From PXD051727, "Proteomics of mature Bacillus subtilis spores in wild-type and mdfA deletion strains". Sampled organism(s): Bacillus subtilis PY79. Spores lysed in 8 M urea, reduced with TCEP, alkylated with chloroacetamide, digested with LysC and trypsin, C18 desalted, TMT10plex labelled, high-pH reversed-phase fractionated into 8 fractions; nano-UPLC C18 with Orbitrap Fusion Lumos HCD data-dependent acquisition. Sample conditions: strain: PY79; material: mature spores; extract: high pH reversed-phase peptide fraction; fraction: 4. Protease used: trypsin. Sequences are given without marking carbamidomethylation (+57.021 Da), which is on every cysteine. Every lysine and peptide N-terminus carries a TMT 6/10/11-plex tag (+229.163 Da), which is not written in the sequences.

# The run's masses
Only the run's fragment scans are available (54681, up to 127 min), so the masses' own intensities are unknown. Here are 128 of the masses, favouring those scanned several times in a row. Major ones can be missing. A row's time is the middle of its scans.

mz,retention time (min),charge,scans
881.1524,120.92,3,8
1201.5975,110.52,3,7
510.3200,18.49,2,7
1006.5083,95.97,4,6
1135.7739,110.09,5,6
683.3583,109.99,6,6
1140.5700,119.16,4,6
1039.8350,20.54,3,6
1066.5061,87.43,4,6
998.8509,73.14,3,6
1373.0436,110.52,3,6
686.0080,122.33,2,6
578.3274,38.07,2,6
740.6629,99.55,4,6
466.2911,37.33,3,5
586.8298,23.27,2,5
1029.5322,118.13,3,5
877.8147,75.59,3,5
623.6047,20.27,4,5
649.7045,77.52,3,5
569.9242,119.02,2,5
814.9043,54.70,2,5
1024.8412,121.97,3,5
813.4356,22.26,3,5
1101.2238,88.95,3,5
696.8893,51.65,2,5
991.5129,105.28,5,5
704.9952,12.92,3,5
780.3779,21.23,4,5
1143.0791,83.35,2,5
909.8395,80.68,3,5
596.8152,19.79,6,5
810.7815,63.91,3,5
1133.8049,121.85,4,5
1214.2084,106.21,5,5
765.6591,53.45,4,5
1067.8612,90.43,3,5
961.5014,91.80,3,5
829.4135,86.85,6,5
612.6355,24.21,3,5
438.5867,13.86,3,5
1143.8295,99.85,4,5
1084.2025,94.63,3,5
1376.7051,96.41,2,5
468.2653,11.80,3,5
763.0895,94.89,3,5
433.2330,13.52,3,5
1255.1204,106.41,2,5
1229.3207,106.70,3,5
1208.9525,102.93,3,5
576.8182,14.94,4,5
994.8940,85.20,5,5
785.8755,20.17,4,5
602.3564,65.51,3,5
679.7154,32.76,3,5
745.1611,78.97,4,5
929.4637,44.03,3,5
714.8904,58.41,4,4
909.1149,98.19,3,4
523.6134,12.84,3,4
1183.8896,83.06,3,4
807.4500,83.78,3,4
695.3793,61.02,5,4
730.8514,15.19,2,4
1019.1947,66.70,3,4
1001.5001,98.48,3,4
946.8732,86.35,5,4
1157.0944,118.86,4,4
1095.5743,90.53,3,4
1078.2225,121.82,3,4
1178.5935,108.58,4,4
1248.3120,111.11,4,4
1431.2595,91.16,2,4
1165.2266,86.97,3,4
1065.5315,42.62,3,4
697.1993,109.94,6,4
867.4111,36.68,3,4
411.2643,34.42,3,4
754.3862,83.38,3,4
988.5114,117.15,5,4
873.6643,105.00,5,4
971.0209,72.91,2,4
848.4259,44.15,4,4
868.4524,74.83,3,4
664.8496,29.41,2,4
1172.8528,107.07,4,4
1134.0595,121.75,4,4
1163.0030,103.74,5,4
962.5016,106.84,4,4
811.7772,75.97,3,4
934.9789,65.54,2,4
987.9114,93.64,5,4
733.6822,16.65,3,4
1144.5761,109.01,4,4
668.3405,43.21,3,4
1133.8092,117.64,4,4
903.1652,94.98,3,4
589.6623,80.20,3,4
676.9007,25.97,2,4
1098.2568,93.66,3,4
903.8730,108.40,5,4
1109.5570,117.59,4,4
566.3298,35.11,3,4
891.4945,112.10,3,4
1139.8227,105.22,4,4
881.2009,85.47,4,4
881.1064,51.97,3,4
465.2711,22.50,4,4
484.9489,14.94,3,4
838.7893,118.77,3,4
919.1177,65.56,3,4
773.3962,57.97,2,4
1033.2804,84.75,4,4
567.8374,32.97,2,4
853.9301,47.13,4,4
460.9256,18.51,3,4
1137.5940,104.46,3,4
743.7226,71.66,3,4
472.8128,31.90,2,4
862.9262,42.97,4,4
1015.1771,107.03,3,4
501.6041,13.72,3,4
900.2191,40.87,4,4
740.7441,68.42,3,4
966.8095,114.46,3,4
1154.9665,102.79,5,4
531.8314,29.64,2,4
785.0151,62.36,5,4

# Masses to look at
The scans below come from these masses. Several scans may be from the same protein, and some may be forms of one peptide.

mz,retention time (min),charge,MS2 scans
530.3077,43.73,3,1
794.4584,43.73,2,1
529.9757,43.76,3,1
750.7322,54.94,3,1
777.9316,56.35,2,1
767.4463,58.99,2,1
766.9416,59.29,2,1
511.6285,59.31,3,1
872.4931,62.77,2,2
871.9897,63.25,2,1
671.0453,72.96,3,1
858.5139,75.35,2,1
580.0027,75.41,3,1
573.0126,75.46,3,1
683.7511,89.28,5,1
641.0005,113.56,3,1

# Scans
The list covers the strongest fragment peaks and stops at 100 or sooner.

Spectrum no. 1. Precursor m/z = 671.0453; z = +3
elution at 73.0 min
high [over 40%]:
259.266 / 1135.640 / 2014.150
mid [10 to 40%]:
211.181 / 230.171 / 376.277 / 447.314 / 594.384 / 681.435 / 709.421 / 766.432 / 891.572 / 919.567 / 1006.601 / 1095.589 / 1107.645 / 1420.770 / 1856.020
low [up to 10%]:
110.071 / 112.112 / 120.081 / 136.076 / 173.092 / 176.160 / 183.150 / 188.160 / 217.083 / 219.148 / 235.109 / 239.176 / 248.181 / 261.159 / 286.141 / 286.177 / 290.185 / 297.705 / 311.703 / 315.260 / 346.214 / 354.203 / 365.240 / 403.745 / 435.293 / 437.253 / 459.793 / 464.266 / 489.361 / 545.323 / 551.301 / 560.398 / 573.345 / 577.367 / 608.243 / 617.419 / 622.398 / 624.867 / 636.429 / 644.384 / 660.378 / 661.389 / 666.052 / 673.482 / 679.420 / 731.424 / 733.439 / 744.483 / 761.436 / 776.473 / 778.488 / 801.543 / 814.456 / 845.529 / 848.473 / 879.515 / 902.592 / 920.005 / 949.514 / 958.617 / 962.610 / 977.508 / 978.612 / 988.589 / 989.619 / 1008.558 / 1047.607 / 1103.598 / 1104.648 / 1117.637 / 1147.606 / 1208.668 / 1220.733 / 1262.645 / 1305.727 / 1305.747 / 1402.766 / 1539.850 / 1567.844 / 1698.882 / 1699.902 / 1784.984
Fragment annotation: 376.277 [y1 +K], 489.361 [y2 +L], 636.429 [y3 +F], 573.345 [b3 +TIE], 660.378 [b4 +S], 1420.770 [y11-H2O], 814.456 [b6-CH4SO], 120.081 [Imm-F], 230.171 [cleaved tag]
ID: TIESAM[Oxidation]VPTEAFLK
How sure: very likely, 90%
From: Phospholipase YtpA (ytpA, O34705)

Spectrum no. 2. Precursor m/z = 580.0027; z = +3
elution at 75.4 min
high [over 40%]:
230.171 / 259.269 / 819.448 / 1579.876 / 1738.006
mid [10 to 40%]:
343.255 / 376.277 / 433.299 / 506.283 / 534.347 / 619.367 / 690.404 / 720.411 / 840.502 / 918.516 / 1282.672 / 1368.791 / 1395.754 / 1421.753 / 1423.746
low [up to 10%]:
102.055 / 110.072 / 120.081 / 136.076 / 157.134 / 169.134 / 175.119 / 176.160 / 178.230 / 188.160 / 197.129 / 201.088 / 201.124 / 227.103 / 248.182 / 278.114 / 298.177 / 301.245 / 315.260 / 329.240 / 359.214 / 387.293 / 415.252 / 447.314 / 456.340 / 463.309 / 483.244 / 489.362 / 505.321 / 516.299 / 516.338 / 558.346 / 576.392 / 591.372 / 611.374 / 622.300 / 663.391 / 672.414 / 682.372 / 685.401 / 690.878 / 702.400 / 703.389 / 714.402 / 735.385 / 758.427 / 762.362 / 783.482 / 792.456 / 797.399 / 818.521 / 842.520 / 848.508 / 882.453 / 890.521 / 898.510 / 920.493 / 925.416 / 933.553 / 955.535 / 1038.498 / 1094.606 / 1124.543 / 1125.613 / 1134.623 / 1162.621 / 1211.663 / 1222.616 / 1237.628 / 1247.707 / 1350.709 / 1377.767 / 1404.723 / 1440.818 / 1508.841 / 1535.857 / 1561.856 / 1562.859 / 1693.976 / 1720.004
Fragment annotation: 376.277 [y1 +K], 463.309 [y2 +S], 576.392 [y3 +I], 818.521 [y5 +LE], 955.535 [y6 +D[Cation:Na]], 1282.672 [y9 +PTE], 1395.754 [y10 +L], 343.255 [b1 +I], 456.340 [b2 +L], 783.482 [b5 +PTE], 920.493 [b6 +D[Cation:Na]], 1162.621 [b8 +LE], 315.260 [a1], 1134.623 [a8], 1738.006 [precursor], 102.055 [Imm-E], 230.171 [cleaved tag]
ID: ILPTEDLEISK plus a sodium ion in place of a proton (+21.982 Da), site not determined
How sure: toss-up, 40%
Next best: none of these [toss-up, 60%]
From: Dihydrolipoyl dehydrogenase (bfmBC, P54533), if the peptide is right

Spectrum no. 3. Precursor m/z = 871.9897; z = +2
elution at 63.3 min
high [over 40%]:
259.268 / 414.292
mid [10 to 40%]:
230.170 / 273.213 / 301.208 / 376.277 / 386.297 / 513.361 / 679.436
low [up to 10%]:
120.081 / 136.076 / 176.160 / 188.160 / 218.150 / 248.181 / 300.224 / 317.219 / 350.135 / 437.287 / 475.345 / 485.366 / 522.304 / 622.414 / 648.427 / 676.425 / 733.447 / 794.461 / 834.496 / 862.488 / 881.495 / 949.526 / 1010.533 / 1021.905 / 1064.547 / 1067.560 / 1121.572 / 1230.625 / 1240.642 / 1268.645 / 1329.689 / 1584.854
Fragment annotation: 376.277 [y1 +K], 475.345 [y2 +V], 622.414 [y3 +F], 679.436 [y4 +G], 794.461 [y5 +D], 881.495 [y6 +S], 1010.533 [y7 +E], 1067.560 [y8 +G], 1230.625 [y9 +Y], 1329.689 [y10 +V], 301.208 [b1 +A], 414.292 [b2 +L], 513.361 [b3 +V], 676.425 [b4 +Y], 733.447 [b5 +G], 862.488 [b6 +E], 949.526 [b7 +S], 1064.547 [b8 +D], 1121.572 [b9 +G], 1268.645 [b10 +F], 273.213 [a1], 386.297 [a2], 485.366 [a3], 648.427 [a4], 834.496 [a6], 1240.642 [a10], 350.135 [internal YGE], 120.081 [Imm-F], 136.076 [Imm-Y], 230.170 [cleaved tag]
ID: ALVYGESDGFVK
How sure: near certain, 99%
From: Dihydrolipoyl dehydrogenase (bfmBC, P54533)

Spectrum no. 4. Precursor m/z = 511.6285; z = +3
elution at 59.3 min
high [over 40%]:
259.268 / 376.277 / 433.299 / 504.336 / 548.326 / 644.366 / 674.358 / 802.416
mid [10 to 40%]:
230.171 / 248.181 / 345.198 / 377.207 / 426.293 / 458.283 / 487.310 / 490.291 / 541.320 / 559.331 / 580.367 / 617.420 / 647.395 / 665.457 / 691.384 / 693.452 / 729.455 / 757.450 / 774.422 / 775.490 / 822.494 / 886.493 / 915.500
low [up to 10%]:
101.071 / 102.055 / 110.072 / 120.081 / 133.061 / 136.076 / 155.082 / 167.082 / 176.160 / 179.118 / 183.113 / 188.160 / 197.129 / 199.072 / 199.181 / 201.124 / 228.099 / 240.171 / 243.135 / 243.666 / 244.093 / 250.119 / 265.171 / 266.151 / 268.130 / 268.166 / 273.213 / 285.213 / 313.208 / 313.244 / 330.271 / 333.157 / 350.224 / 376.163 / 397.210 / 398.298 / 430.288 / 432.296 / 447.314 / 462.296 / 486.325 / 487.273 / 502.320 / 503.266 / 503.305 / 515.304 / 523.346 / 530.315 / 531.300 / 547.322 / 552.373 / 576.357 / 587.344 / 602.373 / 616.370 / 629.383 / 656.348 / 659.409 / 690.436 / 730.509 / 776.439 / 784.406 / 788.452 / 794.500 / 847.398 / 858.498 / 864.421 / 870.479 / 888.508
Fragment annotation: 376.277 [y1 +K], 433.299 [y2 +G], 548.326 [y3 +D], 647.395 [y4 +V], 776.439 [y5 +E], 377.207 [b1 +M[Oxidation]], 490.291 [b2 +L], 587.344 [b3 +P], 644.366 [b4 +G], 757.450 [b5 +L], 886.493 [b6 +E], 530.315 [y3-H2O], 531.300 [y3-NH3], 266.151 [y3-NH3++], 629.383 [y4-H2O], 426.293 [b2-CH4SO], 523.346 [b3-CH4SO], 580.367 [b4-CH4SO], 693.452 [b5-CH4SO], 822.494 [b6-CH4SO], 462.296 [a2], 616.370 [a4], 729.455 [a5], 858.498 [a6], 268.166 [internal LPG], 397.210 [internal PGLE], 102.055 [Imm-E], 230.171 [cleaved tag]
ID: M[Oxidation]LPGLEVDGK
How sure: near certain, 99%
From: Dihydrolipoyl dehydrogenase (bfmBC, P54533)

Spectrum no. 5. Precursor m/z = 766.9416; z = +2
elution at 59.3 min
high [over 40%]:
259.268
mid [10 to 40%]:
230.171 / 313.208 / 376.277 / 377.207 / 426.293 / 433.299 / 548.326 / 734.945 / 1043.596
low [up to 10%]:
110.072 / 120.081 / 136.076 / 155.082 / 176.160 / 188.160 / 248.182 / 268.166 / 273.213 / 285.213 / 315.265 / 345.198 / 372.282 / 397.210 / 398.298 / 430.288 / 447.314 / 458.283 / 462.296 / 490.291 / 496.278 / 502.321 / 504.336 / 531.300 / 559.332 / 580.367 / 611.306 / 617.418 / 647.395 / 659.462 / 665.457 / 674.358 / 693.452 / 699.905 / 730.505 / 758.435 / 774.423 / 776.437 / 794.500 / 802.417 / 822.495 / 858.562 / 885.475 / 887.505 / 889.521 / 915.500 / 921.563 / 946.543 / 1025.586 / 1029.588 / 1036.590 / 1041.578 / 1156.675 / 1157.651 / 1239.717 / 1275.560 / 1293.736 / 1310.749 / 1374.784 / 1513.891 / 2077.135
The same neutral mass as scan 4, at another charge and at about the same time. Shared peaks include scan 4's b1, b2, y1, y2, y3, y4 and y5.
Fragment annotation: 376.277 [y1 +K], 433.299 [y2 +G], 548.326 [y3 +D], 647.395 [y4 +V], 776.437 [y5 +E], 889.521 [y6 +L], 946.543 [y7 +G], 1043.596 [y8 +P], 1156.675 [y9 +L], 377.207 [b1 +M[Oxidation]], 490.291 [b2 +L], 531.300 [y3-NH3], 1025.586 [y8-H2O], 426.293 [b2-CH4SO], 580.367 [b4-CH4SO], 693.452 [b5-CH4SO], 822.495 [b6-CH4SO], 921.563 [b7-CH4SO], 1036.590 [b8-CH4SO], 462.296 [a2], 734.945 [precursor-CH4SO++], 758.435 [precursor-NH3++], 268.166 [internal LPG], 397.210 [internal PGLE], 496.278 [internal PGLEV], 611.306 [internal PGLEVD], 230.171 [cleaved tag]
ID: M[Oxidation]LPGLEVDGK
How sure: near certain, 99%
From: Dihydrolipoyl dehydrogenase (bfmBC, P54533)

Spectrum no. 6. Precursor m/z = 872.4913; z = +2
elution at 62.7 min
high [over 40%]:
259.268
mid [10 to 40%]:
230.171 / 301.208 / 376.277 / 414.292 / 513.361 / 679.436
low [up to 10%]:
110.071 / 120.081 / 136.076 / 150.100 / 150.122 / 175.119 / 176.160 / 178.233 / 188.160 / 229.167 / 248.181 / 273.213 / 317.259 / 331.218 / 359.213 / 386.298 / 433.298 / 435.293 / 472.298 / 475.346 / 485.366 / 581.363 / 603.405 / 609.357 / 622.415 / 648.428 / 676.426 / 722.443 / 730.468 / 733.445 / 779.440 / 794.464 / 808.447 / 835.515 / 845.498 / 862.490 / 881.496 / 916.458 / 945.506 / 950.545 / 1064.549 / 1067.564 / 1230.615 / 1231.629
Fragment annotation: 376.277 [y1 +K], 475.346 [y2 +V], 622.415 [y3 +F], 679.436 [y4 +G], 794.464 [y5 +D], 881.496 [y6 +S], 1067.564 [y8 +GE], 1230.615 [y9 +Y], 301.208 [b1 +A], 414.292 [b2 +L], 513.361 [b3 +V], 676.426 [b4 +Y], 733.445 [b5 +G], 862.490 [b6 +E], 1064.549 [b8 +SD], 273.213 [a1], 386.298 [a2], 485.366 [a3], 648.428 [a4], 120.081 [Imm-F], 136.076 [Imm-Y], 230.171 [cleaved tag], 1231.629 [y9 13C]
ID: ALVYGESDGFVK at M+1
How sure: near certain, 99%
From: Dihydrolipoyl dehydrogenase (bfmBC, P54533)

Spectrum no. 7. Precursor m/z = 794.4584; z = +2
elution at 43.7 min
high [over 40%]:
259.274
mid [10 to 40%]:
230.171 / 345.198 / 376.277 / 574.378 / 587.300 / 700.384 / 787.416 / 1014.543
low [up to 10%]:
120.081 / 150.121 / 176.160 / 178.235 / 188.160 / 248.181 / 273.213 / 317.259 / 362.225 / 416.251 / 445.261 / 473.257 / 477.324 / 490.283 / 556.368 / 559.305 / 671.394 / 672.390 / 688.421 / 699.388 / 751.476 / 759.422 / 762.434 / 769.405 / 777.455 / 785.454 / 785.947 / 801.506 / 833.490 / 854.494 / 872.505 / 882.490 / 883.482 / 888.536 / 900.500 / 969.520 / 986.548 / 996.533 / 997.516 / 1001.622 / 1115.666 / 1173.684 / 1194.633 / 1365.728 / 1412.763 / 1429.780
Fragment annotation: 376.277 [y1 +K], 477.324 [y2 +T], 574.378 [y3 +P], 688.421 [y4 +N], 801.506 [y5 +L], 888.536 [y6 +S], 1001.622 [y7 +L], 1115.666 [y8 +N], 345.198 [b1 +D], 473.257 [b2 +Q], 587.300 [b3 +N], 700.384 [b4 +L], 787.416 [b5 +S], 900.500 [b6 +L], 1014.543 [b7 +N], 556.368 [y3-H2O], 671.394 [y4-NH3], 769.405 [b5-H2O], 882.490 [b6-H2O], 883.482 [b6-NH3], 996.533 [b7-H2O], 997.516 [b7-NH3], 1194.633 [b9-H2O], 445.261 [a2], 559.305 [a3], 672.390 [a4], 759.422 [a5], 872.505 [a6], 986.548 [a7], 785.454 [precursor-H2O++], 785.947 [precursor-NH3++], 230.171 [cleaved tag]
ID: DQNLSLNPTK
How sure: near certain, 99%
From: Stage 0 sporulation protein YaaT (yaaT, P37541)

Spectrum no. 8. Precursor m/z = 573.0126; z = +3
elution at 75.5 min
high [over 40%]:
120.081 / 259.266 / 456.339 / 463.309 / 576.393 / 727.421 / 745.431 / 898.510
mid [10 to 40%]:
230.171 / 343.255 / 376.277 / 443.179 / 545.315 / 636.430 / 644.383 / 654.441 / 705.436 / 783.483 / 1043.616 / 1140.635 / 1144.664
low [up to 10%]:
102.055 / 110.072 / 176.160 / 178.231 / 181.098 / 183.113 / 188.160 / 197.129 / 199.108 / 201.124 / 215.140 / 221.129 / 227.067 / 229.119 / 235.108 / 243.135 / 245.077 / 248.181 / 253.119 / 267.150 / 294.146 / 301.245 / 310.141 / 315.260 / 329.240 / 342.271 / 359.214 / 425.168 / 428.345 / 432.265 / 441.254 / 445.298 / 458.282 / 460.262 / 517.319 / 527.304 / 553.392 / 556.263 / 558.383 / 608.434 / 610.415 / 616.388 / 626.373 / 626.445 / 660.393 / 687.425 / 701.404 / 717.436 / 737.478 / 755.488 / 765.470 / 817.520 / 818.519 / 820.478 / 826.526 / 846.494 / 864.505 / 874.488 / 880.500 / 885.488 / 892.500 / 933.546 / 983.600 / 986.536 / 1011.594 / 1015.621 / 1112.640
Fragment annotation: 376.277 [y1 +K], 463.309 [y2 +S], 576.393 [y3 +I], 705.436 [y4 +E], 818.519 [y5 +L], 933.546 [y6 +D], 343.255 [b1 +I], 456.339 [b2 +L], 553.392 [b3 +P], 654.441 [b4 +T], 783.483 [b5 +E], 898.510 [b6 +D], 1011.594 [b7 +L], 1140.635 [b8 +E], 445.298 [y2-H2O], 558.383 [y3-H2O], 687.425 [y4-H2O], 636.430 [b4-H2O], 765.470 [b5-H2O], 880.500 [b6-H2O], 315.260 [a1], 428.345 [a2], 626.445 [a4], 755.488 [a5], 983.600 [a7], 1112.640 [a8], 181.098 [internal PT-H2O], 183.113 [internal IS-H2O], 199.108 [internal PT], 201.124 [internal IS], 215.140 [internal LE-CO], 227.067 [internal ED-H2O], 229.119 [internal DL], 243.135 [internal LE], 245.077 [internal ED], 443.179 [internal PTED], 556.263 [internal PTEDL], 102.055 [Imm-E], 230.171 [cleaved tag]
ID: ILPTEDLEISK at M+1
How sure: near certain, 99%
From: Dihydrolipoyl dehydrogenase (bfmBC, P54533)

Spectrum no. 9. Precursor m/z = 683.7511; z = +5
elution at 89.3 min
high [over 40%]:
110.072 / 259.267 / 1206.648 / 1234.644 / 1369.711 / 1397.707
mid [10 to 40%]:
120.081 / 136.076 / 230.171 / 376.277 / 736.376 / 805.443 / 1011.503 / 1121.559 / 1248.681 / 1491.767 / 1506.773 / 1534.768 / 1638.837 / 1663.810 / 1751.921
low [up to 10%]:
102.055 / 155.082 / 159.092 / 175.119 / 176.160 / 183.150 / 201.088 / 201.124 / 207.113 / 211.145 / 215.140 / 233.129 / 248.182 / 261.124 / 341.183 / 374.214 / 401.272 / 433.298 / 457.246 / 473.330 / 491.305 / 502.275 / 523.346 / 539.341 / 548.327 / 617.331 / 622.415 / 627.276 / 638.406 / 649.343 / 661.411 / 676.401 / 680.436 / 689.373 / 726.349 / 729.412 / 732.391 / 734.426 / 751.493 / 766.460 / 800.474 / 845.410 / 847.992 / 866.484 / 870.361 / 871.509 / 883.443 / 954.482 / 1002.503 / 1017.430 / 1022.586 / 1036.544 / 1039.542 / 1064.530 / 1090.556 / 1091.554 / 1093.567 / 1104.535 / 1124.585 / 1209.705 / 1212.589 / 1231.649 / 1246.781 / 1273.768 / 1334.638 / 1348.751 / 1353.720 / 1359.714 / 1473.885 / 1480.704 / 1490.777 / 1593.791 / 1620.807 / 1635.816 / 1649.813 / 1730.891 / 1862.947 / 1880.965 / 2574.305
Fragment annotation: 376.277 [y1 +K], 523.346 [y2 +F], 622.415 [y3 +V], 866.484 [y5 +ED], 1022.586 [y6 +R], 1248.681 [y8 +PE], 689.373 [y9++ +E], 1491.767 [y10 +N], 1638.837 [y11 +F], 1751.921 [y12 +I], 1880.965 [y13 +E], 1064.530 [b6], 1121.559 [b7 +G], 1234.644 [b8 +L], 1397.707 [b9 +Y], 1534.768 [b10 +H], 1663.810 [b11 +E], 1231.649 [y8-NH3], 1359.714 [y9-H2O], 1862.947 [y13-H2O], 732.391 [b4-NH3], 1104.535 [b7-NH3], 1036.544 [a6], 1093.567 [a7], 1206.648 [a8], 1369.711 [a9], 1506.773 [a10], 1635.816 [a11], 627.276 [internal PERED], 726.349 [internal PEREDV], 102.055 [Imm-E], 110.072 [Imm-H], 120.081 [Imm-F], 136.076 [Imm-Y], 159.092 [Imm-W], 230.171 [cleaved tag]
ID: AYREWEGLYHEIFNEPEREDVFK
How sure: near certain, 99%
From: Phospholipase YtpA (ytpA, O34705)

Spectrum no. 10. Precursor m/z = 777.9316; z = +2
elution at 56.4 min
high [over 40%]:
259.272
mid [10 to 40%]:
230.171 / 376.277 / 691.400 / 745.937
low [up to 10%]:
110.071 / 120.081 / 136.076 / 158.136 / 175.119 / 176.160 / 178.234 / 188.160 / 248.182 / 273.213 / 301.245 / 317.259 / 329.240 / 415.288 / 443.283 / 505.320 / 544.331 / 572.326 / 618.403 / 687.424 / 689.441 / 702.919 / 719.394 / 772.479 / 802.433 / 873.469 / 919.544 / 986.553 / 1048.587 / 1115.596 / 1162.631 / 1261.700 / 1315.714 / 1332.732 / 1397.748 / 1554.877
Fragment annotation: 376.277 [y1 +K], 505.320 [y2 +E], 618.403 [y3 +I], 689.441 [y4 +A], 329.240 [b1 +V], 443.283 [b2 +N], 572.326 [b3 +E], 719.394 [b4 +F], 772.479 [y5-CH4SO], 919.544 [y6-CH4SO], 1048.587 [y7-CH4SO], 1162.631 [y8-CH4SO], 802.433 [b5-CH4SO], 873.469 [b6-CH4SO], 986.553 [b7-CH4SO], 1115.596 [b8-CH4SO], 301.245 [a1], 415.288 [a2], 544.331 [a3], 691.400 [a4], 745.937 [precursor-CH4SO++], 120.081 [Imm-F], 230.171 [cleaved tag]
ID: VNEFM[Oxidation]AIEK
How sure: near certain, 99%
From: Aminodeoxychorismate synthase component 1 (pabB, P28820)

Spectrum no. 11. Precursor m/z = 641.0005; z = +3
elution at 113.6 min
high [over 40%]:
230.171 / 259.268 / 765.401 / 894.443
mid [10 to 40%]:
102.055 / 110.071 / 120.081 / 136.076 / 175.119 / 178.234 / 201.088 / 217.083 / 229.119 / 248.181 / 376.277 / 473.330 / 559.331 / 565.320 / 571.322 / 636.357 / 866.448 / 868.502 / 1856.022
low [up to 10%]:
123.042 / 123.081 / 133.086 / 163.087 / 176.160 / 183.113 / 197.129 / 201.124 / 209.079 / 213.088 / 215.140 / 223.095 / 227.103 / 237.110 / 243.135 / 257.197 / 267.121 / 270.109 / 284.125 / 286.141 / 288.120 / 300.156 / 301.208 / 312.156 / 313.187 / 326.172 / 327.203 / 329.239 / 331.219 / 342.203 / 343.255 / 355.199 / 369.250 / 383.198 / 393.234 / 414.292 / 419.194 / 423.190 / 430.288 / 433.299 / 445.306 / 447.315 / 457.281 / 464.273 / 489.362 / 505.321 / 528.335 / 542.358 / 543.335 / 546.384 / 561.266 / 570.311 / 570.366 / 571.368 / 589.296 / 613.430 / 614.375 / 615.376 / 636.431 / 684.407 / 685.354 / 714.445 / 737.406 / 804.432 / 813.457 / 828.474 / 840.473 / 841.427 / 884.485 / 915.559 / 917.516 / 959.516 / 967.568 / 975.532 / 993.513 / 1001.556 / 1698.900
Fragment annotation: no ion series assigned
ID: unidentified

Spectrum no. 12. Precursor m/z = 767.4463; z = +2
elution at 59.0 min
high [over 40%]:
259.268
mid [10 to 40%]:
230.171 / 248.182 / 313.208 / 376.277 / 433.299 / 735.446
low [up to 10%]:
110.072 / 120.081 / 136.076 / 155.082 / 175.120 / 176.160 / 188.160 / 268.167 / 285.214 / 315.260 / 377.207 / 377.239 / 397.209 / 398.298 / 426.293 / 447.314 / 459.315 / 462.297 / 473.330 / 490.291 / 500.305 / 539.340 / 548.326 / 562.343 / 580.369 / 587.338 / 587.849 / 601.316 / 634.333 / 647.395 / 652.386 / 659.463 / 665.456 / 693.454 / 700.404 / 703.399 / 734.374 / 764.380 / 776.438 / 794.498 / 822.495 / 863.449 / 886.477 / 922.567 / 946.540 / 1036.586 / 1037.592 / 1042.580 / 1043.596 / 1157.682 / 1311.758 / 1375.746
Fragment annotation: 376.277 [y1 +K], 433.299 [y2 +G], 548.326 [y3 +D], 647.395 [y4 +V], 776.438 [y5 +E], 946.540 [y7 +GL], 1043.596 [y8 +P], 377.207 [b1 +M[Oxidation]], 490.291 [b2 +L], 587.338 [b3 +P], 426.293 [b2-CH4SO], 580.369 [b4-CH4SO], 693.454 [b5-CH4SO], 822.495 [b6-CH4SO], 1036.586 [b8-CH4SO], 462.297 [a2], 268.167 [internal LPG], 397.209 [internal PGLE], 230.171 [cleaved tag], 1037.592 [b8-CH4SO 13C]
ID: M[Oxidation]LPGLEVDGK at M+1
How sure: near certain, 99%
From: Dihydrolipoyl dehydrogenase (bfmBC, P54533)

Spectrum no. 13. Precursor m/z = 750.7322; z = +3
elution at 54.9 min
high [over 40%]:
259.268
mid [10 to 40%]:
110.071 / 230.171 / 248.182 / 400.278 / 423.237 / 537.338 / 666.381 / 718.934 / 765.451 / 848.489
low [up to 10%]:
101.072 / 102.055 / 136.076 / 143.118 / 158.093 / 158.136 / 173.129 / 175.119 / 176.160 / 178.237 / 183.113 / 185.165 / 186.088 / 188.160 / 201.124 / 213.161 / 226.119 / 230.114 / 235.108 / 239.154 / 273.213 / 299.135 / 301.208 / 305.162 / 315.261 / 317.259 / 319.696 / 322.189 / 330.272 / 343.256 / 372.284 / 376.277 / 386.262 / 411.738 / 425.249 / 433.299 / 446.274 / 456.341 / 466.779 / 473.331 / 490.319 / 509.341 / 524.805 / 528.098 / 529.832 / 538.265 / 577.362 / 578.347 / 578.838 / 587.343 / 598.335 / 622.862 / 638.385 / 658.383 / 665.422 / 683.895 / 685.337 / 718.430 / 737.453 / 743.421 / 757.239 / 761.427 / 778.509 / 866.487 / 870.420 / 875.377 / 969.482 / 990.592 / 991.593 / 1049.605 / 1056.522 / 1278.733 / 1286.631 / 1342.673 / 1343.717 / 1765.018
Fragment annotation: 175.119 [y1 +R], 322.189 [y2 +F], 423.237 [y3 +T], 301.208 [b1 +A], 400.278 [b2 +V], 537.338 [b3 +H], 666.381 [b4 +E], 765.451 [b5 +V], 598.335 [b9++], 158.093 [y1-NH3], 305.162 [y2-NH3], 848.489 [b6-H2O], 524.805 [b8-H2O++], 273.213 [a1], 372.284 [a2], 509.341 [a3], 638.385 [a4], 737.453 [a5], 101.072 [Imm-Q], 102.055 [Imm-E], 110.071 [Imm-H], 230.171 [cleaved tag]
ID: AVHEVTVTESVGQFNTFR
How sure: near certain, 98%
From: RsbR positive regulator of sigma-B (B4122_2372, A0AAP1DYF3)

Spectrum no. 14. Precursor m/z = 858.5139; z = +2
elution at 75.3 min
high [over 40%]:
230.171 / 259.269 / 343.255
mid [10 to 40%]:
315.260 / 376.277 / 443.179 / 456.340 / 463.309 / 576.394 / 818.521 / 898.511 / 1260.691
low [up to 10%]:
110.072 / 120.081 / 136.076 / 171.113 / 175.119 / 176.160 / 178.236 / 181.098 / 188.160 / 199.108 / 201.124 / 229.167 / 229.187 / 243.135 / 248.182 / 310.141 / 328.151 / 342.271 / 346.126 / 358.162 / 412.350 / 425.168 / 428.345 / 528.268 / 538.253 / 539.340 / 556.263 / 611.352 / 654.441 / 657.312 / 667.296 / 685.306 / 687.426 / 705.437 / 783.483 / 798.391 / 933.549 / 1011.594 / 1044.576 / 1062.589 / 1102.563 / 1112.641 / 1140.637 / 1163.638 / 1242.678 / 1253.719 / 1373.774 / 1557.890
Fragment annotation: 376.277 [y1 +K], 463.309 [y2 +S], 576.394 [y3 +I], 705.437 [y4 +E], 818.521 [y5 +L], 933.549 [y6 +D], 1062.589 [y7 +E], 1163.638 [y8 +T], 1260.691 [y9 +P], 1373.774 [y10 +L], 343.255 [b1 +I], 456.340 [b2 +L], 654.441 [b4 +PT], 783.483 [b5 +E], 898.511 [b6 +D], 1011.594 [b7 +L], 1140.637 [b8 +E], 1253.719 [b9 +I], 687.426 [y4-H2O], 1044.576 [y7-H2O], 1242.678 [y9-H2O], 315.260 [a1], 428.345 [a2], 1112.641 [a8], 171.113 [internal PT-CO], 181.098 [internal PT-H2O], 199.108 [internal PT], 201.124 [internal IS], 243.135 [internal LE], 310.141 [internal PTE-H2O], 328.151 [internal PTE], 346.126 [internal TED], 358.162 [internal EDL], 443.179 [internal PTED], 556.263 [internal PTEDL], 685.306 [internal PTEDLE], 230.171 [cleaved tag]
ID: ILPTEDLEISK
How sure: near certain, 99%
From: Dihydrolipoyl dehydrogenase (bfmBC, P54533)

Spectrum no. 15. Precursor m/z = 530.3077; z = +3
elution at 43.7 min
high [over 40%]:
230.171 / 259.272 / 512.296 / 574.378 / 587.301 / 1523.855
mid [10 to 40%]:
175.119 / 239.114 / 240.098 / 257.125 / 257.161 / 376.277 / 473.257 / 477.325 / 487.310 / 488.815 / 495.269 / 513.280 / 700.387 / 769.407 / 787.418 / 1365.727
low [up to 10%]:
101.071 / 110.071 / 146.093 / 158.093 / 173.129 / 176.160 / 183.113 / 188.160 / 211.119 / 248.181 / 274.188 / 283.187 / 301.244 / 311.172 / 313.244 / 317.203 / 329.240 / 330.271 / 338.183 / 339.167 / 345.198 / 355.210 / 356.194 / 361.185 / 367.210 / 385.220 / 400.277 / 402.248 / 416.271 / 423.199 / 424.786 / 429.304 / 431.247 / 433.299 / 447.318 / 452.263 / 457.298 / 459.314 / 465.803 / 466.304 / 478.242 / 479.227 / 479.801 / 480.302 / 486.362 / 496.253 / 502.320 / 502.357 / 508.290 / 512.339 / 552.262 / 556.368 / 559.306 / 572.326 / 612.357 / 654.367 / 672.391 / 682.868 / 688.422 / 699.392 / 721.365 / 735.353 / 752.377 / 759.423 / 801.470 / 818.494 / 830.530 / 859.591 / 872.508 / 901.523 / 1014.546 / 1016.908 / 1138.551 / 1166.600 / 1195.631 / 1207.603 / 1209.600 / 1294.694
Fragment annotation: 376.277 [y1 +K], 477.325 [y2 +T], 574.378 [y3 +P], 688.422 [y4 +N], 345.198 [b1 +D], 473.257 [b2 +Q], 587.301 [b3 +N], 700.387 [b4 +L], 787.418 [b5 +S], 1014.546 [b7 +LN], 459.314 [y2-H2O], 556.368 [y3-H2O], 769.407 [b5-H2O], 317.203 [a1], 559.306 [a3], 672.391 [a4], 759.423 [a5], 356.194 [internal QNL], 101.071 [Imm-Q], 230.171 [cleaved tag]
ID: DQNLSLNPTK at M+1
How sure: near certain, 99%
From: Stage 0 sporulation protein YaaT (yaaT, P37541)

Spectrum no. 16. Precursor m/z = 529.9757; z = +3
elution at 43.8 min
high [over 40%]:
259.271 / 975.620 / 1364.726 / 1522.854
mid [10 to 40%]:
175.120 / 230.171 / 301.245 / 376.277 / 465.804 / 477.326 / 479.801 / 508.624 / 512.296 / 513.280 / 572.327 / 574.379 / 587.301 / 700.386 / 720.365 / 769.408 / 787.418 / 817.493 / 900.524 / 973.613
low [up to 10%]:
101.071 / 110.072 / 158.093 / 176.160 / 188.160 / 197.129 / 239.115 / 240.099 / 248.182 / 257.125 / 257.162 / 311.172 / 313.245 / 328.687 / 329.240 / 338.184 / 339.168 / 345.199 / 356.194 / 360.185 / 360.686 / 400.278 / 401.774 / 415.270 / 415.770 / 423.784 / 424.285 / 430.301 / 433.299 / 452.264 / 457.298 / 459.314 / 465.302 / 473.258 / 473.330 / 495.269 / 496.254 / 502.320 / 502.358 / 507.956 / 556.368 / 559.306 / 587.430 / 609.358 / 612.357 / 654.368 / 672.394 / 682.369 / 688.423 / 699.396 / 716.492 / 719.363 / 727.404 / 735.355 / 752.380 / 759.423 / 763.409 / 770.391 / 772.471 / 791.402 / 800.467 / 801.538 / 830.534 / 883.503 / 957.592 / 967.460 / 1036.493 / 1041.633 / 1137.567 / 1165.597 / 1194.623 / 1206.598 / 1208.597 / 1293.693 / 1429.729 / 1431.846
Same neutral mass as scan 7, at another charge and at about the same time. The peaks in common include scan 7's b2, b3, b4, b5, y1, y2, y3 and y4.
Fragment annotation: 376.277 [y1 +K], 477.326 [y2 +T], 574.379 [y3 +P], 688.423 [y4 +N], 345.199 [b1 +D], 473.258 [b2 +Q], 587.301 [b3 +N], 700.386 [b4 +L], 787.418 [b5 +S], 459.314 [y2-H2O], 556.368 [y3-H2O], 682.369 [b4-H2O], 769.408 [b5-H2O], 770.391 [b5-NH3], 559.306 [a3], 672.394 [a4], 759.423 [a5], 101.071 [Imm-Q], 230.171 [cleaved tag]
ID: DQNLSLNPTK
How sure: near certain, 99%
From: Stage 0 sporulation protein YaaT (yaaT, P37541)

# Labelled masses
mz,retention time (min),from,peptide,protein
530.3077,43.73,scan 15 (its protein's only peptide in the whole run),DQNLSLNPTK at M+1,yaaT (rests on one peptide)
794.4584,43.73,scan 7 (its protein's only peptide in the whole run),DQNLSLNPTK,yaaT (rests on one peptide)
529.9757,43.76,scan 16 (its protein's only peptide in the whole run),DQNLSLNPTK,yaaT (rests on one peptide)
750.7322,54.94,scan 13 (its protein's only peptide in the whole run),AVHEVTVTESVGQFNTFR,RsbR positive regulator of sigma-B (A0AAP1DYF3) (rests on one peptide)
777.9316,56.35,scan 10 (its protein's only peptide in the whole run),VNEFM[Oxidation]AIEK,pabB (rests on one peptide)
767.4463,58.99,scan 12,M[Oxidation]LPGLEVDGK at M+1,bfmBC
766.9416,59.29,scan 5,M[Oxidation]LPGLEVDGK,bfmBC
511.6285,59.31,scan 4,M[Oxidation]LPGLEVDGK,bfmBC
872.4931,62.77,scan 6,ALVYGESDGFVK at M+1,bfmBC
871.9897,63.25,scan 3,ALVYGESDGFVK,bfmBC
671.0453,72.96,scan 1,TIESAM[Oxidation]VPTEAFLK,ytpA
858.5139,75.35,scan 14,ILPTEDLEISK,bfmBC
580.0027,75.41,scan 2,ILPTEDLEISK with a sodium ion in place of a proton (+21.982 Da) (unlocalised) (only a guess),"bfmBC, if the peptide is right"
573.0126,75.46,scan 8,ILPTEDLEISK at M+1,bfmBC
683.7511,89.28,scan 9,AYREWEGLYHEIFNEPEREDVFK,ytpA
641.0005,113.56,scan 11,not assigned,-

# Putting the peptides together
- Scans 1 and 9: 2 peptides of Phospholipase YtpA (ytpA, O34705). These scans cover residues 182-195 and 227-249 of its 259 residues.
- Scans 3, 4, 5, 6, 8, 12 and 14: 3 peptides of Dihydrolipoyl dehydrogenase (bfmBC, P54533). These scans cover residues 157-166, 216-226 and 395-406 of its 474 residues. Scan 2 may belong here too.